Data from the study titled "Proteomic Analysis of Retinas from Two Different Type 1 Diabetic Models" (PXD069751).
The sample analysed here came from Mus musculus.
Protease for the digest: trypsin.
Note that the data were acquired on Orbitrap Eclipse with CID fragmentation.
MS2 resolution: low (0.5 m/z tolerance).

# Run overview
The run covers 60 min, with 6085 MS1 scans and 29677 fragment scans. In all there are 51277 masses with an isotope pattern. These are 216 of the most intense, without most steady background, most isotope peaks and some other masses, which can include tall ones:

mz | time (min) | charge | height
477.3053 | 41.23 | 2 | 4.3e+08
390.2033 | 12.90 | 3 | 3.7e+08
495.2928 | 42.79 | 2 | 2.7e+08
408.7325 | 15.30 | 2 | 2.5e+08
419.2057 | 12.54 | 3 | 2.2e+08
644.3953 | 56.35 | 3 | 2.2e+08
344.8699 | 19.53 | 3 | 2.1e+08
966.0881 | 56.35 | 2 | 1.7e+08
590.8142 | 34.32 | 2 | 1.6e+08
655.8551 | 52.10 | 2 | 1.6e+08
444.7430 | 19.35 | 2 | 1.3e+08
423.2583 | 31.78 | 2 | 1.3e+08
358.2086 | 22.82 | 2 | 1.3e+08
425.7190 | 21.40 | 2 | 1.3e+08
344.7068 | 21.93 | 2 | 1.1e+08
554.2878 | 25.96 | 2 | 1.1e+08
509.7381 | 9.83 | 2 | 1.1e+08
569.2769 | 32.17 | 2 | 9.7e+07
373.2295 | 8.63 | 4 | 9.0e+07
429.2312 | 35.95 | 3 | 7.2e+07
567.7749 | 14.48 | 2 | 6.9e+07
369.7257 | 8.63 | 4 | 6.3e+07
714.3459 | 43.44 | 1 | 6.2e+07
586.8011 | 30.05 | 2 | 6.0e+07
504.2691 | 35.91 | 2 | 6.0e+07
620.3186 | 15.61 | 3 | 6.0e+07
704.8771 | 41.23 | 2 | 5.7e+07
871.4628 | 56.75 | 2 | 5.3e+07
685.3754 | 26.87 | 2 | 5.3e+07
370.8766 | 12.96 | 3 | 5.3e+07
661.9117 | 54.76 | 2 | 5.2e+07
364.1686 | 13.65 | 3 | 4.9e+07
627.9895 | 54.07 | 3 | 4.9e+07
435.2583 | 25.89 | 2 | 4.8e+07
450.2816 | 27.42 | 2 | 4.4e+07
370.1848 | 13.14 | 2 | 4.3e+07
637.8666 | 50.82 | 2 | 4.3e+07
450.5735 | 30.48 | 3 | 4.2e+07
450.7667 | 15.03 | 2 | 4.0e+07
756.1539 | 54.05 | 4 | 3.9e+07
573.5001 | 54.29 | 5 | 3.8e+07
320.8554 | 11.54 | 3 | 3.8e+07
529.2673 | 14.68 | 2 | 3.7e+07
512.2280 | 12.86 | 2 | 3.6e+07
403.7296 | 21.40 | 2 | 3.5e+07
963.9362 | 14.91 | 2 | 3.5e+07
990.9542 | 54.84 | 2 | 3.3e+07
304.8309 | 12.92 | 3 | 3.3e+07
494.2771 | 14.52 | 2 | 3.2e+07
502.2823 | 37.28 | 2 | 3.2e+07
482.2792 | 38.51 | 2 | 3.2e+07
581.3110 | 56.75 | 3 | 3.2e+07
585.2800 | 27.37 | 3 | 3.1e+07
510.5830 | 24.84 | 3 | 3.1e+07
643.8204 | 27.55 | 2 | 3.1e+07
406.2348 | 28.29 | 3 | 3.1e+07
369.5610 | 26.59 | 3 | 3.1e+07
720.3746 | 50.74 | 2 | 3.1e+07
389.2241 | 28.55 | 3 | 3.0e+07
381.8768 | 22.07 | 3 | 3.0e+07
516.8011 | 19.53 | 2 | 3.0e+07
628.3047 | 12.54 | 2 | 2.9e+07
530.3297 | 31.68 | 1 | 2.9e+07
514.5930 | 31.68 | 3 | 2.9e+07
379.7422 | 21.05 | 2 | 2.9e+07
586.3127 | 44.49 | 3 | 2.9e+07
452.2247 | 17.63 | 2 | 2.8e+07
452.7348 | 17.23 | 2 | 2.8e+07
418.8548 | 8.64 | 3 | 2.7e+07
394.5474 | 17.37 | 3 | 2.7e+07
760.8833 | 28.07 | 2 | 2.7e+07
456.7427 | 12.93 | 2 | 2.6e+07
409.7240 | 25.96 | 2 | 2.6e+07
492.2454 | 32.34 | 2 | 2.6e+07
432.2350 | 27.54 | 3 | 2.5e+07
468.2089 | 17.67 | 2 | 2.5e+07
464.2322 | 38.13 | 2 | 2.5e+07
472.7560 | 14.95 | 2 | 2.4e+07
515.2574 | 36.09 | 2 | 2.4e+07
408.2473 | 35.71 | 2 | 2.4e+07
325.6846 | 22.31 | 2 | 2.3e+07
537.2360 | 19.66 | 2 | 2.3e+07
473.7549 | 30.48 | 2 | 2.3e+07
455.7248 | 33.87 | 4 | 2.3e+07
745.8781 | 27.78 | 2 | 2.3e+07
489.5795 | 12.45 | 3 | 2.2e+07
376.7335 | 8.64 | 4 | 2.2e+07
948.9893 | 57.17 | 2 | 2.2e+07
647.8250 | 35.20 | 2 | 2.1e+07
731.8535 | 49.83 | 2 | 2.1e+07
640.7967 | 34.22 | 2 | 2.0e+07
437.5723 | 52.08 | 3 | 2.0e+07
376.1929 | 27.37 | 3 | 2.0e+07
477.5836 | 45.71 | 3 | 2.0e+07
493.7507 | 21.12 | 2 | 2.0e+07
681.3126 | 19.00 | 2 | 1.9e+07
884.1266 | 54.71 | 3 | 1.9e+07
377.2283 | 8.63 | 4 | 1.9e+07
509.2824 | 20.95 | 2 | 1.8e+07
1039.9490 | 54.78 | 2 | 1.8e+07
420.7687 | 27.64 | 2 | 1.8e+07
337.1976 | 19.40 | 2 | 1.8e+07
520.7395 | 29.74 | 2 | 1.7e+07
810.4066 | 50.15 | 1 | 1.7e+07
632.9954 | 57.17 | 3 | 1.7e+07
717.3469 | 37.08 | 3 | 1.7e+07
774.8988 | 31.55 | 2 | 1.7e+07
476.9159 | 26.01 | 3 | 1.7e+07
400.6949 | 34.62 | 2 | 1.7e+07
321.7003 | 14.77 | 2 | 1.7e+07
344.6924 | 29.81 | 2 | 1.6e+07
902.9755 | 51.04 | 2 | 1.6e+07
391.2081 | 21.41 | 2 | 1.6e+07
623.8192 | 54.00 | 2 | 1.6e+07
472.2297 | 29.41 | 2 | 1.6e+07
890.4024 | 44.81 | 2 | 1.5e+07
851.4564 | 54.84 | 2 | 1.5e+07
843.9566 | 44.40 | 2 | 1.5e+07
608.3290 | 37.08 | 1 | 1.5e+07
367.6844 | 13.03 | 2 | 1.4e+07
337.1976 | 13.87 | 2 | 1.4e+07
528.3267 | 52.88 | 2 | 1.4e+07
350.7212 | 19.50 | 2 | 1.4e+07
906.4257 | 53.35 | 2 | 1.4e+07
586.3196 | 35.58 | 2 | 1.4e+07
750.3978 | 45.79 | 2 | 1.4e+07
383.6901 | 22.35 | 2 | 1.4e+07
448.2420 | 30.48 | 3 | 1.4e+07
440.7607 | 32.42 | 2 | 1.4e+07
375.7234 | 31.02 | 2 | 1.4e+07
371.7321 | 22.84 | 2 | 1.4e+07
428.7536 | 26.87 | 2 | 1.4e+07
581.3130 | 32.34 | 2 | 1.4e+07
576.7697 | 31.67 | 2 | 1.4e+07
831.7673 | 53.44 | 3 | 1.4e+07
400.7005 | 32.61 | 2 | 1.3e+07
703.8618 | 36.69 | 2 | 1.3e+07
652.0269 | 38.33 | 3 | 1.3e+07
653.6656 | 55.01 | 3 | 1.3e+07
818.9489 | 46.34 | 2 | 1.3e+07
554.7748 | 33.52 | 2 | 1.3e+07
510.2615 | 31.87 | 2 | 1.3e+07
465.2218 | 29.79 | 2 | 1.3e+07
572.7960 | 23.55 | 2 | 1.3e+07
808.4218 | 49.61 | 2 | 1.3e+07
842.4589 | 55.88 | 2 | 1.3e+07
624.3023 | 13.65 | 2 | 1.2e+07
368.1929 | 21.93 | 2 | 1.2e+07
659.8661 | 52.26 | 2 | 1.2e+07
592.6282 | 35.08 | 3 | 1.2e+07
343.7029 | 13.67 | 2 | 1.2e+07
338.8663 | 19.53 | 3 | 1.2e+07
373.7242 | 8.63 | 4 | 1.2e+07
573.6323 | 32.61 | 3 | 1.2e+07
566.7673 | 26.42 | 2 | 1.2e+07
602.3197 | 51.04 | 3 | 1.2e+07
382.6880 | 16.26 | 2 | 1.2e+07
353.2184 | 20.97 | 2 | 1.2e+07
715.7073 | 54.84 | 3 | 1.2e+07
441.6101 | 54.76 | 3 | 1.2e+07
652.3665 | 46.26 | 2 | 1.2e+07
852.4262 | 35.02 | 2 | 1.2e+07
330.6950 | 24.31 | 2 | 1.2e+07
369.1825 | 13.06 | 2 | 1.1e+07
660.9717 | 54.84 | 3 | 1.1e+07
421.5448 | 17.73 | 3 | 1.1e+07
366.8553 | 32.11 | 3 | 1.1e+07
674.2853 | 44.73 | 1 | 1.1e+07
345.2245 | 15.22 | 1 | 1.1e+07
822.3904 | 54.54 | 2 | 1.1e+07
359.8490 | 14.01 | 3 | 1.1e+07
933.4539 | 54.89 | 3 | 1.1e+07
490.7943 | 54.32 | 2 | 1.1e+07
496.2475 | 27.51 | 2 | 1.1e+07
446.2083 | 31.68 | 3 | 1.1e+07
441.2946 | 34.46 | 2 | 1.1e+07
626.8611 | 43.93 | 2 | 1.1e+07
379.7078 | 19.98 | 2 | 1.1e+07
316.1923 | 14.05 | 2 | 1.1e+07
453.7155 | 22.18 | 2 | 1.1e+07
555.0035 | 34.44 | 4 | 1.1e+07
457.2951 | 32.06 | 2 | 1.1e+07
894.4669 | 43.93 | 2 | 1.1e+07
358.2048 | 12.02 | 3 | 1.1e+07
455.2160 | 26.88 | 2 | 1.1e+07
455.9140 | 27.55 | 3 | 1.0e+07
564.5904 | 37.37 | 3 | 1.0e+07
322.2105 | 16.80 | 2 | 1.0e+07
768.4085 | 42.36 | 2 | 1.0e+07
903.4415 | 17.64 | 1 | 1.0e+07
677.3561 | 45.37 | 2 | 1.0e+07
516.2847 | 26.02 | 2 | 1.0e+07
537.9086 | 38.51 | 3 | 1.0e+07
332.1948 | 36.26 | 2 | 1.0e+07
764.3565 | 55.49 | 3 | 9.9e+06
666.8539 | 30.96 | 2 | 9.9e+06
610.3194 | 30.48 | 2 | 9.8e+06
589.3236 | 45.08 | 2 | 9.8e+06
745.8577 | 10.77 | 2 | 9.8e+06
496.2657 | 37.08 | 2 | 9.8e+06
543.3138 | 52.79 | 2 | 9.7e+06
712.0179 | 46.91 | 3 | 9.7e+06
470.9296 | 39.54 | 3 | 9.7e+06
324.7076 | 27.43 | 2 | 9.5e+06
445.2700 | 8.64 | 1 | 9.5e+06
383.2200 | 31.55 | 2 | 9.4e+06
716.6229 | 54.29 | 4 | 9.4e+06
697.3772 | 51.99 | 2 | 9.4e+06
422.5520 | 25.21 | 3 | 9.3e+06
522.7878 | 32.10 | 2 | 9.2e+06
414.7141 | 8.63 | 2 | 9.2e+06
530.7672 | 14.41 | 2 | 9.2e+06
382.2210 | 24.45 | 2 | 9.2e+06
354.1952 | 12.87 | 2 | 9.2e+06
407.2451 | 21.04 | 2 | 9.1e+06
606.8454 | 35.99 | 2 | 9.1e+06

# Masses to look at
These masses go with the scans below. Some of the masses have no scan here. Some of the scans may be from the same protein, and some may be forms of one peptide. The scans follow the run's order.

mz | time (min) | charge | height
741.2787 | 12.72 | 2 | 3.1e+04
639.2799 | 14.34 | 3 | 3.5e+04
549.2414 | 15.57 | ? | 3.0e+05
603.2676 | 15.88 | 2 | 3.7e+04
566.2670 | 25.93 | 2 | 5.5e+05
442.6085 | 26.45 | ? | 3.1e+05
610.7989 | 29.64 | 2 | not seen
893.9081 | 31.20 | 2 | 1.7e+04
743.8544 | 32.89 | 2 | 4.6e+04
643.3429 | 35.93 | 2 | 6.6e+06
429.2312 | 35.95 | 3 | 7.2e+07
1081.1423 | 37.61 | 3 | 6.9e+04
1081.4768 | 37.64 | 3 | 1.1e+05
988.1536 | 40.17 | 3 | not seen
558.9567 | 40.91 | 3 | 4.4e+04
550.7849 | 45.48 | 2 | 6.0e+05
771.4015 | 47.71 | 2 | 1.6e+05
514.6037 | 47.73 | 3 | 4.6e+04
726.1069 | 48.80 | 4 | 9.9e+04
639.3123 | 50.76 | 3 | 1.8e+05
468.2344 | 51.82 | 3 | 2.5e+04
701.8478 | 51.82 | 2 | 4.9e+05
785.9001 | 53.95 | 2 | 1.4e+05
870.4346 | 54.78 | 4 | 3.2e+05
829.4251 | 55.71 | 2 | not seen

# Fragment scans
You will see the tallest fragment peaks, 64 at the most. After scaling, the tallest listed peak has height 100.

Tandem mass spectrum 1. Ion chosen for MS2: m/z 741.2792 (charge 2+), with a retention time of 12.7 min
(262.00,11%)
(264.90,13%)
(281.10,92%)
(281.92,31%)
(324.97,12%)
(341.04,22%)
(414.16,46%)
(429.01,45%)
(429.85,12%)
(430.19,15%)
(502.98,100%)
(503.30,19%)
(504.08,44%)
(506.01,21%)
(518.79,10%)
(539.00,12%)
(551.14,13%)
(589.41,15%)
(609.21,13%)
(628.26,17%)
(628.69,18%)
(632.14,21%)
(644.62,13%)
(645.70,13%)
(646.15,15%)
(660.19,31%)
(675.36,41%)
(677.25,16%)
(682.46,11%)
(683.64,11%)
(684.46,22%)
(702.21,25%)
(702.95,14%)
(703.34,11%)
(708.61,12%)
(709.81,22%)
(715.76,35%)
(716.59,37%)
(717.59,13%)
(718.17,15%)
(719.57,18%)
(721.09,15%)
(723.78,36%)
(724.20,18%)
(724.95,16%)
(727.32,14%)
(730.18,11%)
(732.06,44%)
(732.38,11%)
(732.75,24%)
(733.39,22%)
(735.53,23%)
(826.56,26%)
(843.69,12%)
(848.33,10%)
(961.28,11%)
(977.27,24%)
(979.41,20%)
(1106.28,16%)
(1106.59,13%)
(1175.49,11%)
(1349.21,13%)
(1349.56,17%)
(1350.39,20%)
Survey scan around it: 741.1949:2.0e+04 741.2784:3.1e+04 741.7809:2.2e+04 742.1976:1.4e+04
What it could be:
1. NTGTEETNEEDEN, probability 90%
From: Guanylate cyclase soluble subunit beta-1 (Gucy1b1, O54865)
Ions assigned: b5 502.98; prec-H2O++ 732.06; b6 632.14; y4 506.01; y8 979.41; y12-NH3 1350.39; y8-H2O 961.28; y2 262.00

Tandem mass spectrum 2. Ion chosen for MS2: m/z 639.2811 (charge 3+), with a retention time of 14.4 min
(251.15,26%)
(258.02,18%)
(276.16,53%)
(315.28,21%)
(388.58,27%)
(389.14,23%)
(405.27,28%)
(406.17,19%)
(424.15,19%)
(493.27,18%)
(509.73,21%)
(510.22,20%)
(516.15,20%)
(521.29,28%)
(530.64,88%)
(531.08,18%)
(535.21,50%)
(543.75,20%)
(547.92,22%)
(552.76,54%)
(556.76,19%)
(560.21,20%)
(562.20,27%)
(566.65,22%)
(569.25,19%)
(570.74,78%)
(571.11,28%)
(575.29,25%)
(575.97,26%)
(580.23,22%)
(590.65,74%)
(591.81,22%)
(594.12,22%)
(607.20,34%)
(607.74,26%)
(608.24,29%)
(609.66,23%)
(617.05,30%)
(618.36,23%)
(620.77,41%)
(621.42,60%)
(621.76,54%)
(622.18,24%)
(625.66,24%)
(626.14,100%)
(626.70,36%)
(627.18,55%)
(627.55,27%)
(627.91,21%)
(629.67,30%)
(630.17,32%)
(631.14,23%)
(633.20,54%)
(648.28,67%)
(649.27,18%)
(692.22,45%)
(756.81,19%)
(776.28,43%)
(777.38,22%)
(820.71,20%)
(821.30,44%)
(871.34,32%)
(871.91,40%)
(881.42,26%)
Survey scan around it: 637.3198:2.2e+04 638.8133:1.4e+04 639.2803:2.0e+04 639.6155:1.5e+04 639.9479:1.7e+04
What it could be:
1. THLASEEGDEAQDQETR, probability 99%
From: Zinc finger protein DPF3 (Dpf3, P58269)
Ions assigned: b11++ 570.74; y5 648.28; y2 276.16; b10++ 535.21; b13++ 692.22; b15++ 821.30; y6 776.28; b16++ 871.34; y3 405.27; y6 isotope 777.38; b5 510.22; y5 isotope 649.27

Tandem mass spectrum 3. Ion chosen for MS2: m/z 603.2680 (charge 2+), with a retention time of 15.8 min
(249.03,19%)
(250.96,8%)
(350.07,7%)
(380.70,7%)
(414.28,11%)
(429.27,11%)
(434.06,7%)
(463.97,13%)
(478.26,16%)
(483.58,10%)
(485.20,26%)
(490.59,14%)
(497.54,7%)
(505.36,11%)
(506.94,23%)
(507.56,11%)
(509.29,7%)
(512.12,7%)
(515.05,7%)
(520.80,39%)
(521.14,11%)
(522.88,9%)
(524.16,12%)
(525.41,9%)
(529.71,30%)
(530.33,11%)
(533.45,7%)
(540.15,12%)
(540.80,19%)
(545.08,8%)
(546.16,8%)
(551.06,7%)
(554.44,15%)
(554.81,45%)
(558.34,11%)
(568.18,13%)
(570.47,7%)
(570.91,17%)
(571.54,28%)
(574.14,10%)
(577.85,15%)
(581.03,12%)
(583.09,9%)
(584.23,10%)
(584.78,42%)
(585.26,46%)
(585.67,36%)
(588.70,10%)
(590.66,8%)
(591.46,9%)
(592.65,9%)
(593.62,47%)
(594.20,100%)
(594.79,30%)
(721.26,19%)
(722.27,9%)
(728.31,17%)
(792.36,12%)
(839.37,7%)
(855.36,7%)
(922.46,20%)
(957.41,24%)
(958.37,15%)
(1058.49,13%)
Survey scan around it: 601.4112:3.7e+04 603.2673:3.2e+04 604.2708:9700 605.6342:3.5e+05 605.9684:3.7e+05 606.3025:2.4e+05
What it could be:
1. QADVADQQTTE, probability 99%
From: Non-histone chromosomal protein HMG-14 (Hmgn1, P18608)
Ions assigned: prec-H2O++ 594.20; b5 485.20; b9 957.41; y2 249.03; y6 721.26; b7 728.31; y4 478.26; b9 isotope 958.37; b10 1058.49; y7 792.36; b4 414.28; y6 isotope 722.27; b8-NH3 839.37; y3 350.07

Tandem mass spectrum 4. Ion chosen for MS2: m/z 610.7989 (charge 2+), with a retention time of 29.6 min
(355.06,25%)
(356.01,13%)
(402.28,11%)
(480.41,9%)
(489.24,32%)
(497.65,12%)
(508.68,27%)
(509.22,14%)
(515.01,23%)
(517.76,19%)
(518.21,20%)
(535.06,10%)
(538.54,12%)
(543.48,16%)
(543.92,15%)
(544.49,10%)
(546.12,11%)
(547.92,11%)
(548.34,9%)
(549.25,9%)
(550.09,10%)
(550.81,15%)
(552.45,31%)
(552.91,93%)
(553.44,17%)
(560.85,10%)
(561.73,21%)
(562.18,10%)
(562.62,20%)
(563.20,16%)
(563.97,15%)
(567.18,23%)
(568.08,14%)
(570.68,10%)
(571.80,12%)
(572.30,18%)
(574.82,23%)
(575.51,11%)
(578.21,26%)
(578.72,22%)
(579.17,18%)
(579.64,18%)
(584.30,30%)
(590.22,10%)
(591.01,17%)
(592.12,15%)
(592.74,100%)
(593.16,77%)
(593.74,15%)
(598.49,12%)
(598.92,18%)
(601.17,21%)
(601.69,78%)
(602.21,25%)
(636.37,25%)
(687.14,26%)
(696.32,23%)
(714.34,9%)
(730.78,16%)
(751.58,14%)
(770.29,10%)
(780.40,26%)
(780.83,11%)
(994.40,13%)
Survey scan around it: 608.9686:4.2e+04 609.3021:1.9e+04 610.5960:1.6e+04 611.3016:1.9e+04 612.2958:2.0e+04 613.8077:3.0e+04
What it could be:
1. EPEQTFSLNR, probability 90%
From: PITH domain-containing protein 1 (Pithd1, Q8BWR2)
Ions assigned: prec-H2O++ 601.69; y4 489.24; y5 636.37; b5-H2O 567.18; y8 994.40; y3 402.28; b6-H2O 714.34

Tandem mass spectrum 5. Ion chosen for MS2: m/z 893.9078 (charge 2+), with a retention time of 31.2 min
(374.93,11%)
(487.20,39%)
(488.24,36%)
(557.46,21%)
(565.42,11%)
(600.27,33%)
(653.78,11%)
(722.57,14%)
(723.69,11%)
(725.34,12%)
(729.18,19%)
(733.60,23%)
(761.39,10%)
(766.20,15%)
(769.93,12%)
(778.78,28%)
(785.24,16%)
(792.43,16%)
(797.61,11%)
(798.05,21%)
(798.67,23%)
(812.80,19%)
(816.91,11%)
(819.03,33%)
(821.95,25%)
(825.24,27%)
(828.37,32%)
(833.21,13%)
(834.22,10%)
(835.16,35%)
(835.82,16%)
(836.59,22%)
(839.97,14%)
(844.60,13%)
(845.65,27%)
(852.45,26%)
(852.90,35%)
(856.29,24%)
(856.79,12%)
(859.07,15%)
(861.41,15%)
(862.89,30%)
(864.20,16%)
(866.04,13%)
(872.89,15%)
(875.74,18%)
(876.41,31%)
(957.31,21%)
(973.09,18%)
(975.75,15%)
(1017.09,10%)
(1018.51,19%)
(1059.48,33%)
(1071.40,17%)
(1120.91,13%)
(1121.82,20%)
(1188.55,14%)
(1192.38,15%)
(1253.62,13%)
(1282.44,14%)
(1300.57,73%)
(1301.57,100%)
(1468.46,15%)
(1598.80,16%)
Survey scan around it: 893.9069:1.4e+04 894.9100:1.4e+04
What it could be:
1. QADVADQQTTELPAENG, probability 60%
From: Non-histone chromosomal protein HMG-14 (Hmgn1, P18608), if the peptide is right
Ions assigned: b12 1300.57; y5 487.20; y6 or b6 600.27; y10 1059.48; a8 828.37; b8 856.29; b9 957.31; y7 729.18

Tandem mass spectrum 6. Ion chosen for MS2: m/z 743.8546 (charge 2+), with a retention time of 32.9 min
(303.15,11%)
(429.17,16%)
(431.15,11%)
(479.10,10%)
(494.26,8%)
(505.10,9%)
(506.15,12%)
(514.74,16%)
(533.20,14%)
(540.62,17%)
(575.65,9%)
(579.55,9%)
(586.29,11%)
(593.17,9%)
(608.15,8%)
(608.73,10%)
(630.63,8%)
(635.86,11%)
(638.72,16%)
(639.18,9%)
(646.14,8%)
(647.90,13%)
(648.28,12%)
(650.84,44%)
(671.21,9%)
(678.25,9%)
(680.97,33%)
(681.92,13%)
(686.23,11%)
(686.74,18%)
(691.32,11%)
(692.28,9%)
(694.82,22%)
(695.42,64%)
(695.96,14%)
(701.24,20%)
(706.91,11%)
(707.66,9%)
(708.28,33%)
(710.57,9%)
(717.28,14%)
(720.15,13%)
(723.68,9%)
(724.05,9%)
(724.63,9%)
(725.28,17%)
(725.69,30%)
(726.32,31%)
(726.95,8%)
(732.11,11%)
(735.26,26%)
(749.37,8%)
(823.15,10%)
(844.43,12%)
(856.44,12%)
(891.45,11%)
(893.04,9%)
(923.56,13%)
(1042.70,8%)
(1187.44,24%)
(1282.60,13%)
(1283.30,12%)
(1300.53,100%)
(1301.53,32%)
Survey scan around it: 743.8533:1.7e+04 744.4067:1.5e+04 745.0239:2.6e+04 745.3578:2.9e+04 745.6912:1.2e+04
What it could be:
1. QADVADQQTTELPA, probability 75%
From: Non-histone chromosomal protein HMG-14 (Hmgn1, P18608), if the peptide is right
Ions assigned: b12 1300.53; b12 isotope 1301.53; b11 1187.44; y4 429.17; b12-H2O 1282.60; b8 856.44

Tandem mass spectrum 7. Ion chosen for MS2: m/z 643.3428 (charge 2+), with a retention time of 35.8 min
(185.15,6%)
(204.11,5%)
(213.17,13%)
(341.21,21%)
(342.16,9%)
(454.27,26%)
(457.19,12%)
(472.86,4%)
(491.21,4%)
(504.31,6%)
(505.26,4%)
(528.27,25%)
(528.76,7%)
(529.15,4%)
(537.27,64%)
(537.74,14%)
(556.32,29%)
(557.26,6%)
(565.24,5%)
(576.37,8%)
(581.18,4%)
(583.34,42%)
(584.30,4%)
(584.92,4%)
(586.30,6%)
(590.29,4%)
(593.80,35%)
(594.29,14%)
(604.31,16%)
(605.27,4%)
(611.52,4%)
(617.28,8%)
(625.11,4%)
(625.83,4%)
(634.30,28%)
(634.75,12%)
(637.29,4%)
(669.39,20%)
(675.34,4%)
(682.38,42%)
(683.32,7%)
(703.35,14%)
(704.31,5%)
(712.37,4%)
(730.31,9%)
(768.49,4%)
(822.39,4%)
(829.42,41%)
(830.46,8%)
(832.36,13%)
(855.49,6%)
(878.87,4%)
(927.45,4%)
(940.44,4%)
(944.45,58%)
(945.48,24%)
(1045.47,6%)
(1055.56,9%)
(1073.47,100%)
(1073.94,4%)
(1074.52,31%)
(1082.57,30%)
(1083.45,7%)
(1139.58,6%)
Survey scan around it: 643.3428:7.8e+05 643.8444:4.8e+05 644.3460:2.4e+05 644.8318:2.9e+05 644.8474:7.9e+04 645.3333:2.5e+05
What it could be:
1. VLEDFVEIHGK, probability 99%
From: Alpha-crystallin A chain (Cryaa, P24622)
Ions assigned: y9 1073.47; y9++ 537.27; y8 944.45; y6 682.38; y5 583.34; y7 829.42; y10++ 593.80; b9 1082.57; prec-H2O++ 634.30; y4 454.27; y9-H2O++ 528.27; b8 945.48; y3 341.21; b5 604.31; b6 703.35; b7 832.36; b2 213.17; b4 457.19; b3 342.16; y9-H2O 1055.56; y7 isotope 830.46; y6 isotope 683.32; b9 isotope 1083.45; a2 185.15; b10 1139.58; b5-H2O 586.30; y2 204.11; b6 isotope 704.31; y5-H2O 565.24; b5 isotope 605.27; a6 675.34; y5 isotope 584.30; y8++ 472.86

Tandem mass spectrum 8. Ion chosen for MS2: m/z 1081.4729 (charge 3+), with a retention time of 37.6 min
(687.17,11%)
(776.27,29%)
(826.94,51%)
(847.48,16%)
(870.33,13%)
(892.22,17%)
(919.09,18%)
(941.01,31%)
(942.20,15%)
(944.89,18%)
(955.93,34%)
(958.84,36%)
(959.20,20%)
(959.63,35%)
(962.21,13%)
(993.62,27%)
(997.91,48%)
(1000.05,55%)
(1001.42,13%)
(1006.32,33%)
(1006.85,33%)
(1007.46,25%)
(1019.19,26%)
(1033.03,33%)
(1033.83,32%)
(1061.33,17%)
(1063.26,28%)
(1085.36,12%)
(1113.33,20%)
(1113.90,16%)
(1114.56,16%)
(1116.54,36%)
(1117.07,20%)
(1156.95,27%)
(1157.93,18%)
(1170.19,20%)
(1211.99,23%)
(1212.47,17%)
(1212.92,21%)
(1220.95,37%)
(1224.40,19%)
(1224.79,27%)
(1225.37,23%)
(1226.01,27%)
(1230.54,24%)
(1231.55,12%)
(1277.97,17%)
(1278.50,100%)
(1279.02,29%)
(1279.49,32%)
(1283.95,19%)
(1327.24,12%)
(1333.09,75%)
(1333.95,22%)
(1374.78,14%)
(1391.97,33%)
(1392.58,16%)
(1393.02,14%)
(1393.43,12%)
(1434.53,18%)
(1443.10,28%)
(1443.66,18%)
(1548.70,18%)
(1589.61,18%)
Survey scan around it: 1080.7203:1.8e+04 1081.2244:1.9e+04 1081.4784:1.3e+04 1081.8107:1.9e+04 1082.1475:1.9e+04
What it could be:
1. DELTDLDQSN(deam)VTEETPEGEEHPVADTENK, probability 65%
2. DELTDLDQSNVTEETPEGEEHPVADTEN(deam)K, probability 15%
3. DELTDLDQ(deam)SNVTEETPEGEEHPVADTENK, probability 10%
These differ only in where the modification sits.
From: a variant or close relative of SERPINE1 mRNA-binding protein 1 (Serbp1, Q9CY58)
Ions assigned for the first candidate: y23++ 1278.50; y15++ 826.94; y22++ 1220.95; y17++ 955.93; y18++ 1006.32; y7 or y14++ 776.27; y26++ 1443.10; y21++ 1156.95; b20++ 1117.07; b23++ 1283.95; b28++ 1548.70; y20++ 1113.90; y25++ 1392.58; b6 687.17

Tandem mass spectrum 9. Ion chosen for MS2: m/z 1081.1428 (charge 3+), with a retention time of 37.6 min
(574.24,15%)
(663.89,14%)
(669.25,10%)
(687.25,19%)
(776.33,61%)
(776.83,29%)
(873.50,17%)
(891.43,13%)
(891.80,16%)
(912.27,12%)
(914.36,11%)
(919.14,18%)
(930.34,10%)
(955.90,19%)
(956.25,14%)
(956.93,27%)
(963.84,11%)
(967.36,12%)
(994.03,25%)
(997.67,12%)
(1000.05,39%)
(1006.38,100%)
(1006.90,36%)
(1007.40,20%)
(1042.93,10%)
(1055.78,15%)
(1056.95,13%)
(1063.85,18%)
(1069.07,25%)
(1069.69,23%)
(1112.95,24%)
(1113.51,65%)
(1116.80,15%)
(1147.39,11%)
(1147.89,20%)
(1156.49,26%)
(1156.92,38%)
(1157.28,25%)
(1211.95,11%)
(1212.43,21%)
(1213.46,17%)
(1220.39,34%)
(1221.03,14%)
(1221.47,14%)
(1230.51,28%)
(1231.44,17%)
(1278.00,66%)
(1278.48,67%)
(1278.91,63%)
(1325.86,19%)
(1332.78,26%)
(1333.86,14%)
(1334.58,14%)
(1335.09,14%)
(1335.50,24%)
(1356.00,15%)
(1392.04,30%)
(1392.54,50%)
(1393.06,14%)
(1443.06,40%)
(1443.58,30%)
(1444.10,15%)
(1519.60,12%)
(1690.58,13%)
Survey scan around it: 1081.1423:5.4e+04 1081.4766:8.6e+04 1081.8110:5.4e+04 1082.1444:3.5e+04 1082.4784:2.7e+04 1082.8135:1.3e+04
What it could be:
1. DELTDLDQSNVTEETPEGEEHPVADTENK, probability 99%
From: a variant or close relative of SERPINE1 mRNA-binding protein 1 (Serbp1, Q9CY58)
Ions assigned: y18++ 1006.38; y23++ 1278.48; y7 776.33; y25++ 1392.54; y26++ 1443.06; y27+++ 1000.05; y21++ 1156.92; y22++ 1220.39; b13-NH3 1443.58; y14++ 776.83; b11 1230.51; y20++ 1112.95; b6 687.25; y17++ 955.90; b11 isotope 1231.44; y8 873.50; y16++ 891.80; b5 574.24; b20++ 1116.80; y24++ 1334.58; b15 1690.58; b6-H2O 669.25; y28+++ or b19-H2O++ 1042.93; b8 930.34

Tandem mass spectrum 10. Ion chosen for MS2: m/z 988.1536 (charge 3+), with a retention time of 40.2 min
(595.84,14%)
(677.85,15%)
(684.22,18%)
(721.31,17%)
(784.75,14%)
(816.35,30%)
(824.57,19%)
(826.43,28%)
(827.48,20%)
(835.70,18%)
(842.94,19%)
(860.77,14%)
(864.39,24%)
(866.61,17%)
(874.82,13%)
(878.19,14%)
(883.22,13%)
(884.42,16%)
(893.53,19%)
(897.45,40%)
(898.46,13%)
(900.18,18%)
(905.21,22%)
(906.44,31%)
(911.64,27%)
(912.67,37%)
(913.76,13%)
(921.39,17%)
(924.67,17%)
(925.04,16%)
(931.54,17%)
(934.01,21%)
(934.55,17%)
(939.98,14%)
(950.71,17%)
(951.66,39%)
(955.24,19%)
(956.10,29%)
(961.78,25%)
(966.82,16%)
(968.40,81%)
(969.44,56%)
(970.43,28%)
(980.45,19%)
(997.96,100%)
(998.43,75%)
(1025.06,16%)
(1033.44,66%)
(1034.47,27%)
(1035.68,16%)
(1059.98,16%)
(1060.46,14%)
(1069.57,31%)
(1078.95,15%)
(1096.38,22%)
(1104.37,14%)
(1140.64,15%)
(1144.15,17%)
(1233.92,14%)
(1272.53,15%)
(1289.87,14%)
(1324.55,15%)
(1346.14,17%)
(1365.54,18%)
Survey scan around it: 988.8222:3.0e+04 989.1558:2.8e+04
What it could be:
1. PIEAAMAAAAAPGSGNGVGGGGGTAGPGSGAGTLPR, probability 60%
From: Mitochondrial import receptor subunit TOM70 (Tomm70, Q9CZW5), if the peptide is right
Ions assigned: b11 968.40; y25++ 998.43; y26++ 1033.44; b10 897.45; y10 912.67; b9 826.43; b23++ 911.64; b7 684.22; b34++ 1346.14; b33++ 1289.87; b10 isotope 898.46; y10 isotope 913.76; b22++ 883.22

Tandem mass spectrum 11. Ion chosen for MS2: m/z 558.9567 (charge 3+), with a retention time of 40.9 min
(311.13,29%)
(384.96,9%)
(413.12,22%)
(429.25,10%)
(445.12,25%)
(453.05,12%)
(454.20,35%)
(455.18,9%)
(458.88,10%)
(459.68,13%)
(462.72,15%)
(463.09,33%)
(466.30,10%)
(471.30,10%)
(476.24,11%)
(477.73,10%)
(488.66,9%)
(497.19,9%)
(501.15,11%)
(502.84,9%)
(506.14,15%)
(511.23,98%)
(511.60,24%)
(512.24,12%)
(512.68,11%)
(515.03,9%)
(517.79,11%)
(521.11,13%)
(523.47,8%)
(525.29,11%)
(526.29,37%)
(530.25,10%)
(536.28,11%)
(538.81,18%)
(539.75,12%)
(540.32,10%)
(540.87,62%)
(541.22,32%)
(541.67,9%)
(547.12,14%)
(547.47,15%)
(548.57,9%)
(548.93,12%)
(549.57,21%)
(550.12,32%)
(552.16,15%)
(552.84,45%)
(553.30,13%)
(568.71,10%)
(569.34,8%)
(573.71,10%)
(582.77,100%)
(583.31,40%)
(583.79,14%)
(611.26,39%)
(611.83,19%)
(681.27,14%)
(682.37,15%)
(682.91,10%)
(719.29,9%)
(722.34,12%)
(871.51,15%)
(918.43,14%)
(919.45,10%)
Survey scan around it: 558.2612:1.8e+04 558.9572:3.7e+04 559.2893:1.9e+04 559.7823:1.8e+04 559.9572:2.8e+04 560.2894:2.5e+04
What it could be:
1. DGVSHLIQSGGLGGLQH, probability 55%
From: Solute carrier family 12 member 5 (Slc12a5, Q91V14), if the peptide is right
Ions assigned: b12++ 582.77; y5 511.23; prec-H2O+++ 552.84; b13++ 611.26; b11++ 526.29; y4 454.20; y9++ 413.12; y7 681.27; b7 722.34; y4 isotope 455.18

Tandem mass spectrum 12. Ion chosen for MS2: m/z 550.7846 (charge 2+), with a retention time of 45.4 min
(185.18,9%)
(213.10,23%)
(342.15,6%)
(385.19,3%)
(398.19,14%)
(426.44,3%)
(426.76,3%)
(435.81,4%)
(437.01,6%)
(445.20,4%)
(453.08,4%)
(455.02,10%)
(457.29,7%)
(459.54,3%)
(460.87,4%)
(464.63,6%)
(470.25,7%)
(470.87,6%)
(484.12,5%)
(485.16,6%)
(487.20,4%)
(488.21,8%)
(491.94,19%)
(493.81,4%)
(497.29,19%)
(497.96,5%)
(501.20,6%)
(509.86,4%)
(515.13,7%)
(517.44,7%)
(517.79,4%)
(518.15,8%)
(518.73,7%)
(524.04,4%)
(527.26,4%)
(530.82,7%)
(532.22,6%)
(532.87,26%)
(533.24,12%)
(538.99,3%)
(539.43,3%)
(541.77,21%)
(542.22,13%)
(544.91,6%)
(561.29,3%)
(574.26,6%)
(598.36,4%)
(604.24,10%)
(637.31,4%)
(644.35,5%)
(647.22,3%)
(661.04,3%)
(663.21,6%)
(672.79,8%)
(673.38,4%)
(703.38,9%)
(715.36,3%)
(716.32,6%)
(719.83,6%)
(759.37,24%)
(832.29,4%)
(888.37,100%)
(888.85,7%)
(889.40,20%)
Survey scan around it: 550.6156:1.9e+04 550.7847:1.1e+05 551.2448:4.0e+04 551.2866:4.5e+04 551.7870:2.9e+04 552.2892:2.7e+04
Against scan 7, this peptide measures about 185.12 Da lighter. The peaks in common include that scan's b2, b3, b4, b5 and b6. Moved by the same mass: that scan's y5 to 398.19 (y3 here), y6 to 497.29 (y4 here), y7 to 644.35 (y5 here), y8 to 759.37 (y6 here), y9 to 888.37 (y7 here).
What it could be:
1. VLEDFVEIH, probability 99%
From: Alpha-crystallin A chain (Cryaa, P24622)
Ions assigned: y7 888.37; y6 759.37; b2 213.10; prec-H2O++ 541.77; y4 497.29; y3 398.19; b5 604.24; b6 703.38; a2 185.18; b4 457.29; b3 342.15; y5 644.35

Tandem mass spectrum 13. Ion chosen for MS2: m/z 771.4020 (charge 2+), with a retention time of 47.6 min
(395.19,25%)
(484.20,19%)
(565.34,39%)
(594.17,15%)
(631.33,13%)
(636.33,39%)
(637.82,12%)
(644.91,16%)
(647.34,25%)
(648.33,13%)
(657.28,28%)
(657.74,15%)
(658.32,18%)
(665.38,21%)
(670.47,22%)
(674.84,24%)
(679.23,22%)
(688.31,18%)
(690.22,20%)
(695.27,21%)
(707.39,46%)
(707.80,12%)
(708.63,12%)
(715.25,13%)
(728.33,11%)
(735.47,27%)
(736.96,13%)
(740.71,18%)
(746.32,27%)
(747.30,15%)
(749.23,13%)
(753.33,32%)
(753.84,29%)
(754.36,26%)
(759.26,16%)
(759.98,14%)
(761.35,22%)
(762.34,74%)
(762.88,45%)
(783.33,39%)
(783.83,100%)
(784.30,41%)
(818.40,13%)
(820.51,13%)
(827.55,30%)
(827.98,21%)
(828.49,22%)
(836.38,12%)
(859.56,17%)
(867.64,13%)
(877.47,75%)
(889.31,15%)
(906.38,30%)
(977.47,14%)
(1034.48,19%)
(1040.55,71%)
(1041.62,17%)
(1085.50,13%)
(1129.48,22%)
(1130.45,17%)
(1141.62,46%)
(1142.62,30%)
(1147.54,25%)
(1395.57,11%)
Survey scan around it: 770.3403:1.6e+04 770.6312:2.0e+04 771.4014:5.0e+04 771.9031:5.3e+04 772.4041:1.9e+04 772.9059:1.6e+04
What it could be:
1. ANNTTYGLAAGLFTK, probability 99%
From: Aldehyde dehydrogenase 1A1 (Aldh1a1, P24549)
Ions assigned: y9 877.47; prec-H2O++ 762.34; y10 1040.55; y11 1141.62; y7 707.39; y5 565.34; y6 636.33; y11 isotope 1142.62; b9 906.38; b12 1147.54; y3 395.19; b12-H2O 1129.48; b6 665.38; b5-H2O 484.20; b11 1034.48; b12-H2O isotope 1130.45; y10 isotope 1041.62; b9-NH3 889.31; b10 977.47; y8 820.51; b8-NH3 818.40; b14 1395.57

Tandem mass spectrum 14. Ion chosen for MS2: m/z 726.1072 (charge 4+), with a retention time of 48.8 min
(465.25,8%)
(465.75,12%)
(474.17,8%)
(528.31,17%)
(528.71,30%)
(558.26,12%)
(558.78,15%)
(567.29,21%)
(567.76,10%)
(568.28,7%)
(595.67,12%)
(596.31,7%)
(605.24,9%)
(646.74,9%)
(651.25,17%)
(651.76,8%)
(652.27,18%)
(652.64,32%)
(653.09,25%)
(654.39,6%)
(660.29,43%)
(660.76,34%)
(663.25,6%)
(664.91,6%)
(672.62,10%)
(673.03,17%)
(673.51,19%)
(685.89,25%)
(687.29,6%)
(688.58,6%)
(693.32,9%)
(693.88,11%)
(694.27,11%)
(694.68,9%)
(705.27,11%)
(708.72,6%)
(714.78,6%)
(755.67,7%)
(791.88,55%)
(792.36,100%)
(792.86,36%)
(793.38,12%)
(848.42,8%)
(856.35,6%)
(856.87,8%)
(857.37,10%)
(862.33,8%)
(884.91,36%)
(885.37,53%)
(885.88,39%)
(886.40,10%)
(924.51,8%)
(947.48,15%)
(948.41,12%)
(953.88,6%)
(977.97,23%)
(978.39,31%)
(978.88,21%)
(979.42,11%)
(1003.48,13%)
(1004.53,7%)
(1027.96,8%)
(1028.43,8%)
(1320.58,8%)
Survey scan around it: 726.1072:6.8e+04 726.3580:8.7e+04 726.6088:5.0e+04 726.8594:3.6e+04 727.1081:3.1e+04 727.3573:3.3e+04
What it could be:
1. VDHQTGPIVWGEPGTNGQHAFYQLIH, probability 90%
From: Glucose-6-phosphate isomerase (Gpi, P06745)
Ions assigned: y14++ 792.36; y16++ 885.37; b12++ 660.29; y17+++ 652.64; y17++ 978.39; b10++ 567.29; y5 673.51; b9 947.48; b8 848.42; y8 1028.43; b9++ 474.17; y20+++ 755.67; y12++ 714.78; b13++ 708.72; y15++ 856.35

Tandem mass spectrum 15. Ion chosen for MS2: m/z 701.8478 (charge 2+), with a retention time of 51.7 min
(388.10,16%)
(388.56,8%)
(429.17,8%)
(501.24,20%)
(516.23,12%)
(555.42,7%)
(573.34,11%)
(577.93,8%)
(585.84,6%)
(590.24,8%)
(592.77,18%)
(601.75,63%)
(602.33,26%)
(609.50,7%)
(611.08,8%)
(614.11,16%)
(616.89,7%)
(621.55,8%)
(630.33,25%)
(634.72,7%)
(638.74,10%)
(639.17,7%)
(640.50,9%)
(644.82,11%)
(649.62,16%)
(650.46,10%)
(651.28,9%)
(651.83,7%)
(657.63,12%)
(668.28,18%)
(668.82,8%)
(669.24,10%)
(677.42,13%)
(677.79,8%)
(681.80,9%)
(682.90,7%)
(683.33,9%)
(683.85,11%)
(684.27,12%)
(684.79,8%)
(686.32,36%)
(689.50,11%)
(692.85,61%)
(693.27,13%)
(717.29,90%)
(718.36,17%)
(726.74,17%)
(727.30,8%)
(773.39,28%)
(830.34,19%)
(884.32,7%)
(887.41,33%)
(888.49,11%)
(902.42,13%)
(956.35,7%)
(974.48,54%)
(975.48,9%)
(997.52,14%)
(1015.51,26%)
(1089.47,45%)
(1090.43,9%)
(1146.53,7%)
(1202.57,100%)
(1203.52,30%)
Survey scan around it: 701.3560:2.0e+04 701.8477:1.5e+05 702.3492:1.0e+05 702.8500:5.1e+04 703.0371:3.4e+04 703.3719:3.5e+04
What it could be:
1. TVLDSGISELMTH, probability 99%
From: Alpha-crystallin A chain (Cryaa, P24622)
Ions assigned: y11 1202.57; y6 717.29; y11++ 601.75; prec-H2O++ 692.85; y9 974.48; y10 1089.47; b7 686.32; y8 887.41; y11 isotope 1203.52; b8 773.39; b10 1015.51; y5 630.33; y4 501.24; y7 830.34; b7-H2O 668.28; y6 isotope 718.36; y3 388.10; b10-H2O 997.52; b9 902.42; b5 516.23; y8 isotope 888.49; b6 573.34; y9 isotope 975.48; y10 isotope 1090.43; b4 429.17; b9-H2O 884.32; b11 1146.53; y9-H2O 956.35

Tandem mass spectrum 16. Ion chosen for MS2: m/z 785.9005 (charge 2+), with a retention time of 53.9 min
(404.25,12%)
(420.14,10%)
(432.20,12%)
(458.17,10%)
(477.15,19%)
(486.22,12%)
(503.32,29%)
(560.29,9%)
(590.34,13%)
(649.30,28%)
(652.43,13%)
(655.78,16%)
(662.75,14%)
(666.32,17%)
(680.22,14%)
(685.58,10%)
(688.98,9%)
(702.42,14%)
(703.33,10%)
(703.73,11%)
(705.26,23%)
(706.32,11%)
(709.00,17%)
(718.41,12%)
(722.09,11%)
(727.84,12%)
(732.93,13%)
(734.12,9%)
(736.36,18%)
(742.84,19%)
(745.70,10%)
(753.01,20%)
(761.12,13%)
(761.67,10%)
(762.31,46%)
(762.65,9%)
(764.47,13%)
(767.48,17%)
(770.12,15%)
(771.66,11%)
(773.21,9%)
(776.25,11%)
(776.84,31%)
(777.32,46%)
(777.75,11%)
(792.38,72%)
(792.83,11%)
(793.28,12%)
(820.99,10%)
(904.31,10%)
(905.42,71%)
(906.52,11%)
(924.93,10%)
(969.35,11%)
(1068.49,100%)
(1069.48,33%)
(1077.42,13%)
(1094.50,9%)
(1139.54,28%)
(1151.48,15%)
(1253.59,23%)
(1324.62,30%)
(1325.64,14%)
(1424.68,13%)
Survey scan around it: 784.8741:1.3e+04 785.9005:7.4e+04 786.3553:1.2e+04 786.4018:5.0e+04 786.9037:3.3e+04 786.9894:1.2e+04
What it could be:
1. VFANAYLSDLGGCIK, probability 99%
From: Aldehyde dehydrogenase 1A1 (Aldh1a1, P24549)
Ions assigned: y10 1068.49; y8 792.38; y9 905.42; b7-NH3 762.31; prec-H2O++ 777.32; y10 isotope 1069.48; y13 1324.62; b5 503.32; y11 1139.54; b6-NH3 649.30; y12 1253.59; y7 705.26; y5 477.15; y14++ 736.36; b6 666.32; b11 1151.48; y13 isotope 1325.64; y13++ 662.75; b10-NH3 1077.42; b14 1424.68; y6 590.34; b5-NH3 486.22; a4 404.25; b4 432.20; y7 isotope 706.32; y9 isotope 906.52; y4 420.14; b10 1094.50

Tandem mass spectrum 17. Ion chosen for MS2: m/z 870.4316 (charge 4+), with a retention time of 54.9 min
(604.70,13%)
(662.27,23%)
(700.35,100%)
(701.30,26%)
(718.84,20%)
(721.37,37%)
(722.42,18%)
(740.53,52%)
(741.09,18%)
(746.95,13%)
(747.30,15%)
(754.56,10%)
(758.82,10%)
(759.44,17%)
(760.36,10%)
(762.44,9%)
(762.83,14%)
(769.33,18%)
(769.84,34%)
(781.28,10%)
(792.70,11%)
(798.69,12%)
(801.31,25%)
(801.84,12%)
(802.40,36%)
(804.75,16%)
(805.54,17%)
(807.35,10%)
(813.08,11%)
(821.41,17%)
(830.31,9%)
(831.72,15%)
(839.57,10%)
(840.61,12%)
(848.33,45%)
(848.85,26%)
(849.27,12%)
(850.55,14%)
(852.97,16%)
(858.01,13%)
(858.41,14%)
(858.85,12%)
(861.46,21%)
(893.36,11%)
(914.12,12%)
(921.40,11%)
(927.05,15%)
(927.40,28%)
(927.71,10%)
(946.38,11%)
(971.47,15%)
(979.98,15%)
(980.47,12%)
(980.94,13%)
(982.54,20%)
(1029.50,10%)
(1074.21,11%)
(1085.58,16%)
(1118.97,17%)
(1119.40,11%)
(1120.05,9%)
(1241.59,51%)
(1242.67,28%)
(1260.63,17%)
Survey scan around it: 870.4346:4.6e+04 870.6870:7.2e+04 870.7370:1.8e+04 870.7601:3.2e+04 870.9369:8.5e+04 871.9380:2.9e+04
What it could be: no confident match

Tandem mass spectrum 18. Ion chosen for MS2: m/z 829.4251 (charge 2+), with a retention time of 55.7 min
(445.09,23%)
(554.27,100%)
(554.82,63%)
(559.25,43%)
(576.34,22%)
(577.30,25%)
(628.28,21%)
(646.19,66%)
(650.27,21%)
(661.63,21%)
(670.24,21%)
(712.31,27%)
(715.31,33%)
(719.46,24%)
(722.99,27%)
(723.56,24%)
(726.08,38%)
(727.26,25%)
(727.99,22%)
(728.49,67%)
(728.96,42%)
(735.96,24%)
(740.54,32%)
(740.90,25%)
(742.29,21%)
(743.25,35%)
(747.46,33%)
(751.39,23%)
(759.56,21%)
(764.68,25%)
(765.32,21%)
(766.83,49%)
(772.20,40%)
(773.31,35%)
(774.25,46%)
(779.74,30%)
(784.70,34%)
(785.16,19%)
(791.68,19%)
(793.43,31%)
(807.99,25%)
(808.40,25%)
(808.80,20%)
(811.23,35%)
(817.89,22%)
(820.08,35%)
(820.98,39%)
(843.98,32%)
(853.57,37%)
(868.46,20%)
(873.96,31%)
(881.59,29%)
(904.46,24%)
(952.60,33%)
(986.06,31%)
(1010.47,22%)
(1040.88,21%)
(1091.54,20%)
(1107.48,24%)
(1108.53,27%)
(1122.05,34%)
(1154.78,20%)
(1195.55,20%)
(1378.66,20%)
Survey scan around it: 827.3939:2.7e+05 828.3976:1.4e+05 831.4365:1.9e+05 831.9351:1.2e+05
What it could be:
1. DFLSNPEDVANLVPK, probability 90%
From: Lipase (Gm8978, A0A494BBH0)
Ions assigned: b5-H2O 559.25; y14++ 772.20; prec-H2O++ 820.08; y7 740.54; b5 577.30; b4-H2O 445.09; y13-NH3 1378.66; y11 1195.55

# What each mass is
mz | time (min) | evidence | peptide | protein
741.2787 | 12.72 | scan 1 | NTGTEETNEEDEN | Gucy1b1
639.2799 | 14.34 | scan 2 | THLASEEGDEAQDQETR | Dpf3
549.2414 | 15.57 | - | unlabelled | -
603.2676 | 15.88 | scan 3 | QADVADQQTTE | Hmgn1
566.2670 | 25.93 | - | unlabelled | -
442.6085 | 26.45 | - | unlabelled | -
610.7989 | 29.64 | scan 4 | EPEQTFSLNR | Pithd1
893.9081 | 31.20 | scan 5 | QADVADQQTTELPAENG (uncertain) | Hmgn1, if the peptide is right
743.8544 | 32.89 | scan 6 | QADVADQQTTELPA (uncertain) | Hmgn1, if the peptide is right
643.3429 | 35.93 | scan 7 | VLEDFVEIHGK | Cryaa
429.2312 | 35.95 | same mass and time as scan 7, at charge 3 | VLEDFVEIHGK | Cryaa
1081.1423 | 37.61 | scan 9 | DELTDLDQSNVTEETPEGEEHPVADTENK | a variant or close relative of Serbp1
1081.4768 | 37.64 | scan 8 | DELTDLDQSN(deam)VTEETPEGEEHPVADTENK (site uncertain) | a variant or close relative of Serbp1
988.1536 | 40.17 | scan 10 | PIEAAMAAAAAPGSGNGVGGGGGTAGPGSGAGTLPR (uncertain) | Tomm70, if the peptide is right
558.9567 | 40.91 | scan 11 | DGVSHLIQSGGLGGLQH (uncertain) | Slc12a5, if the peptide is right
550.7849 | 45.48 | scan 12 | VLEDFVEIH | Cryaa
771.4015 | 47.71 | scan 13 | ANNTTYGLAAGLFTK | Aldh1a1
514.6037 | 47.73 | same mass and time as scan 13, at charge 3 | ANNTTYGLAAGLFTK | Aldh1a1
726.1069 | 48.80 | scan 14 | VDHQTGPIVWGEPGTNGQHAFYQLIH | Gpi
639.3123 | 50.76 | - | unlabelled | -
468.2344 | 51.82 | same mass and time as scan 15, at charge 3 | TVLDSGISELMTH | Cryaa
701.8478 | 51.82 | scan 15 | TVLDSGISELMTH | Cryaa
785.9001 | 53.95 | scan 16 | VFANAYLSDLGGCIK | Aldh1a1
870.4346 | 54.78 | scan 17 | unlabelled | -
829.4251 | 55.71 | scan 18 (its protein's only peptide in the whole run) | DFLSNPEDVANLVPK | Lipase (A0A494BBH0) (rests on one peptide)

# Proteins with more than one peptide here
- Scans 7, 12 and 15: 3 peptides of Alpha-crystallin A chain (Cryaa, P24622). These scans cover residues 55-67 and 112-122 of its 196 residues.
- Scans 13 and 16: 2 peptides of Aldehyde dehydrogenase 1A1 (Aldh1a1, P24549). These scans cover residues 114-128 and 421-435 of its 501 residues.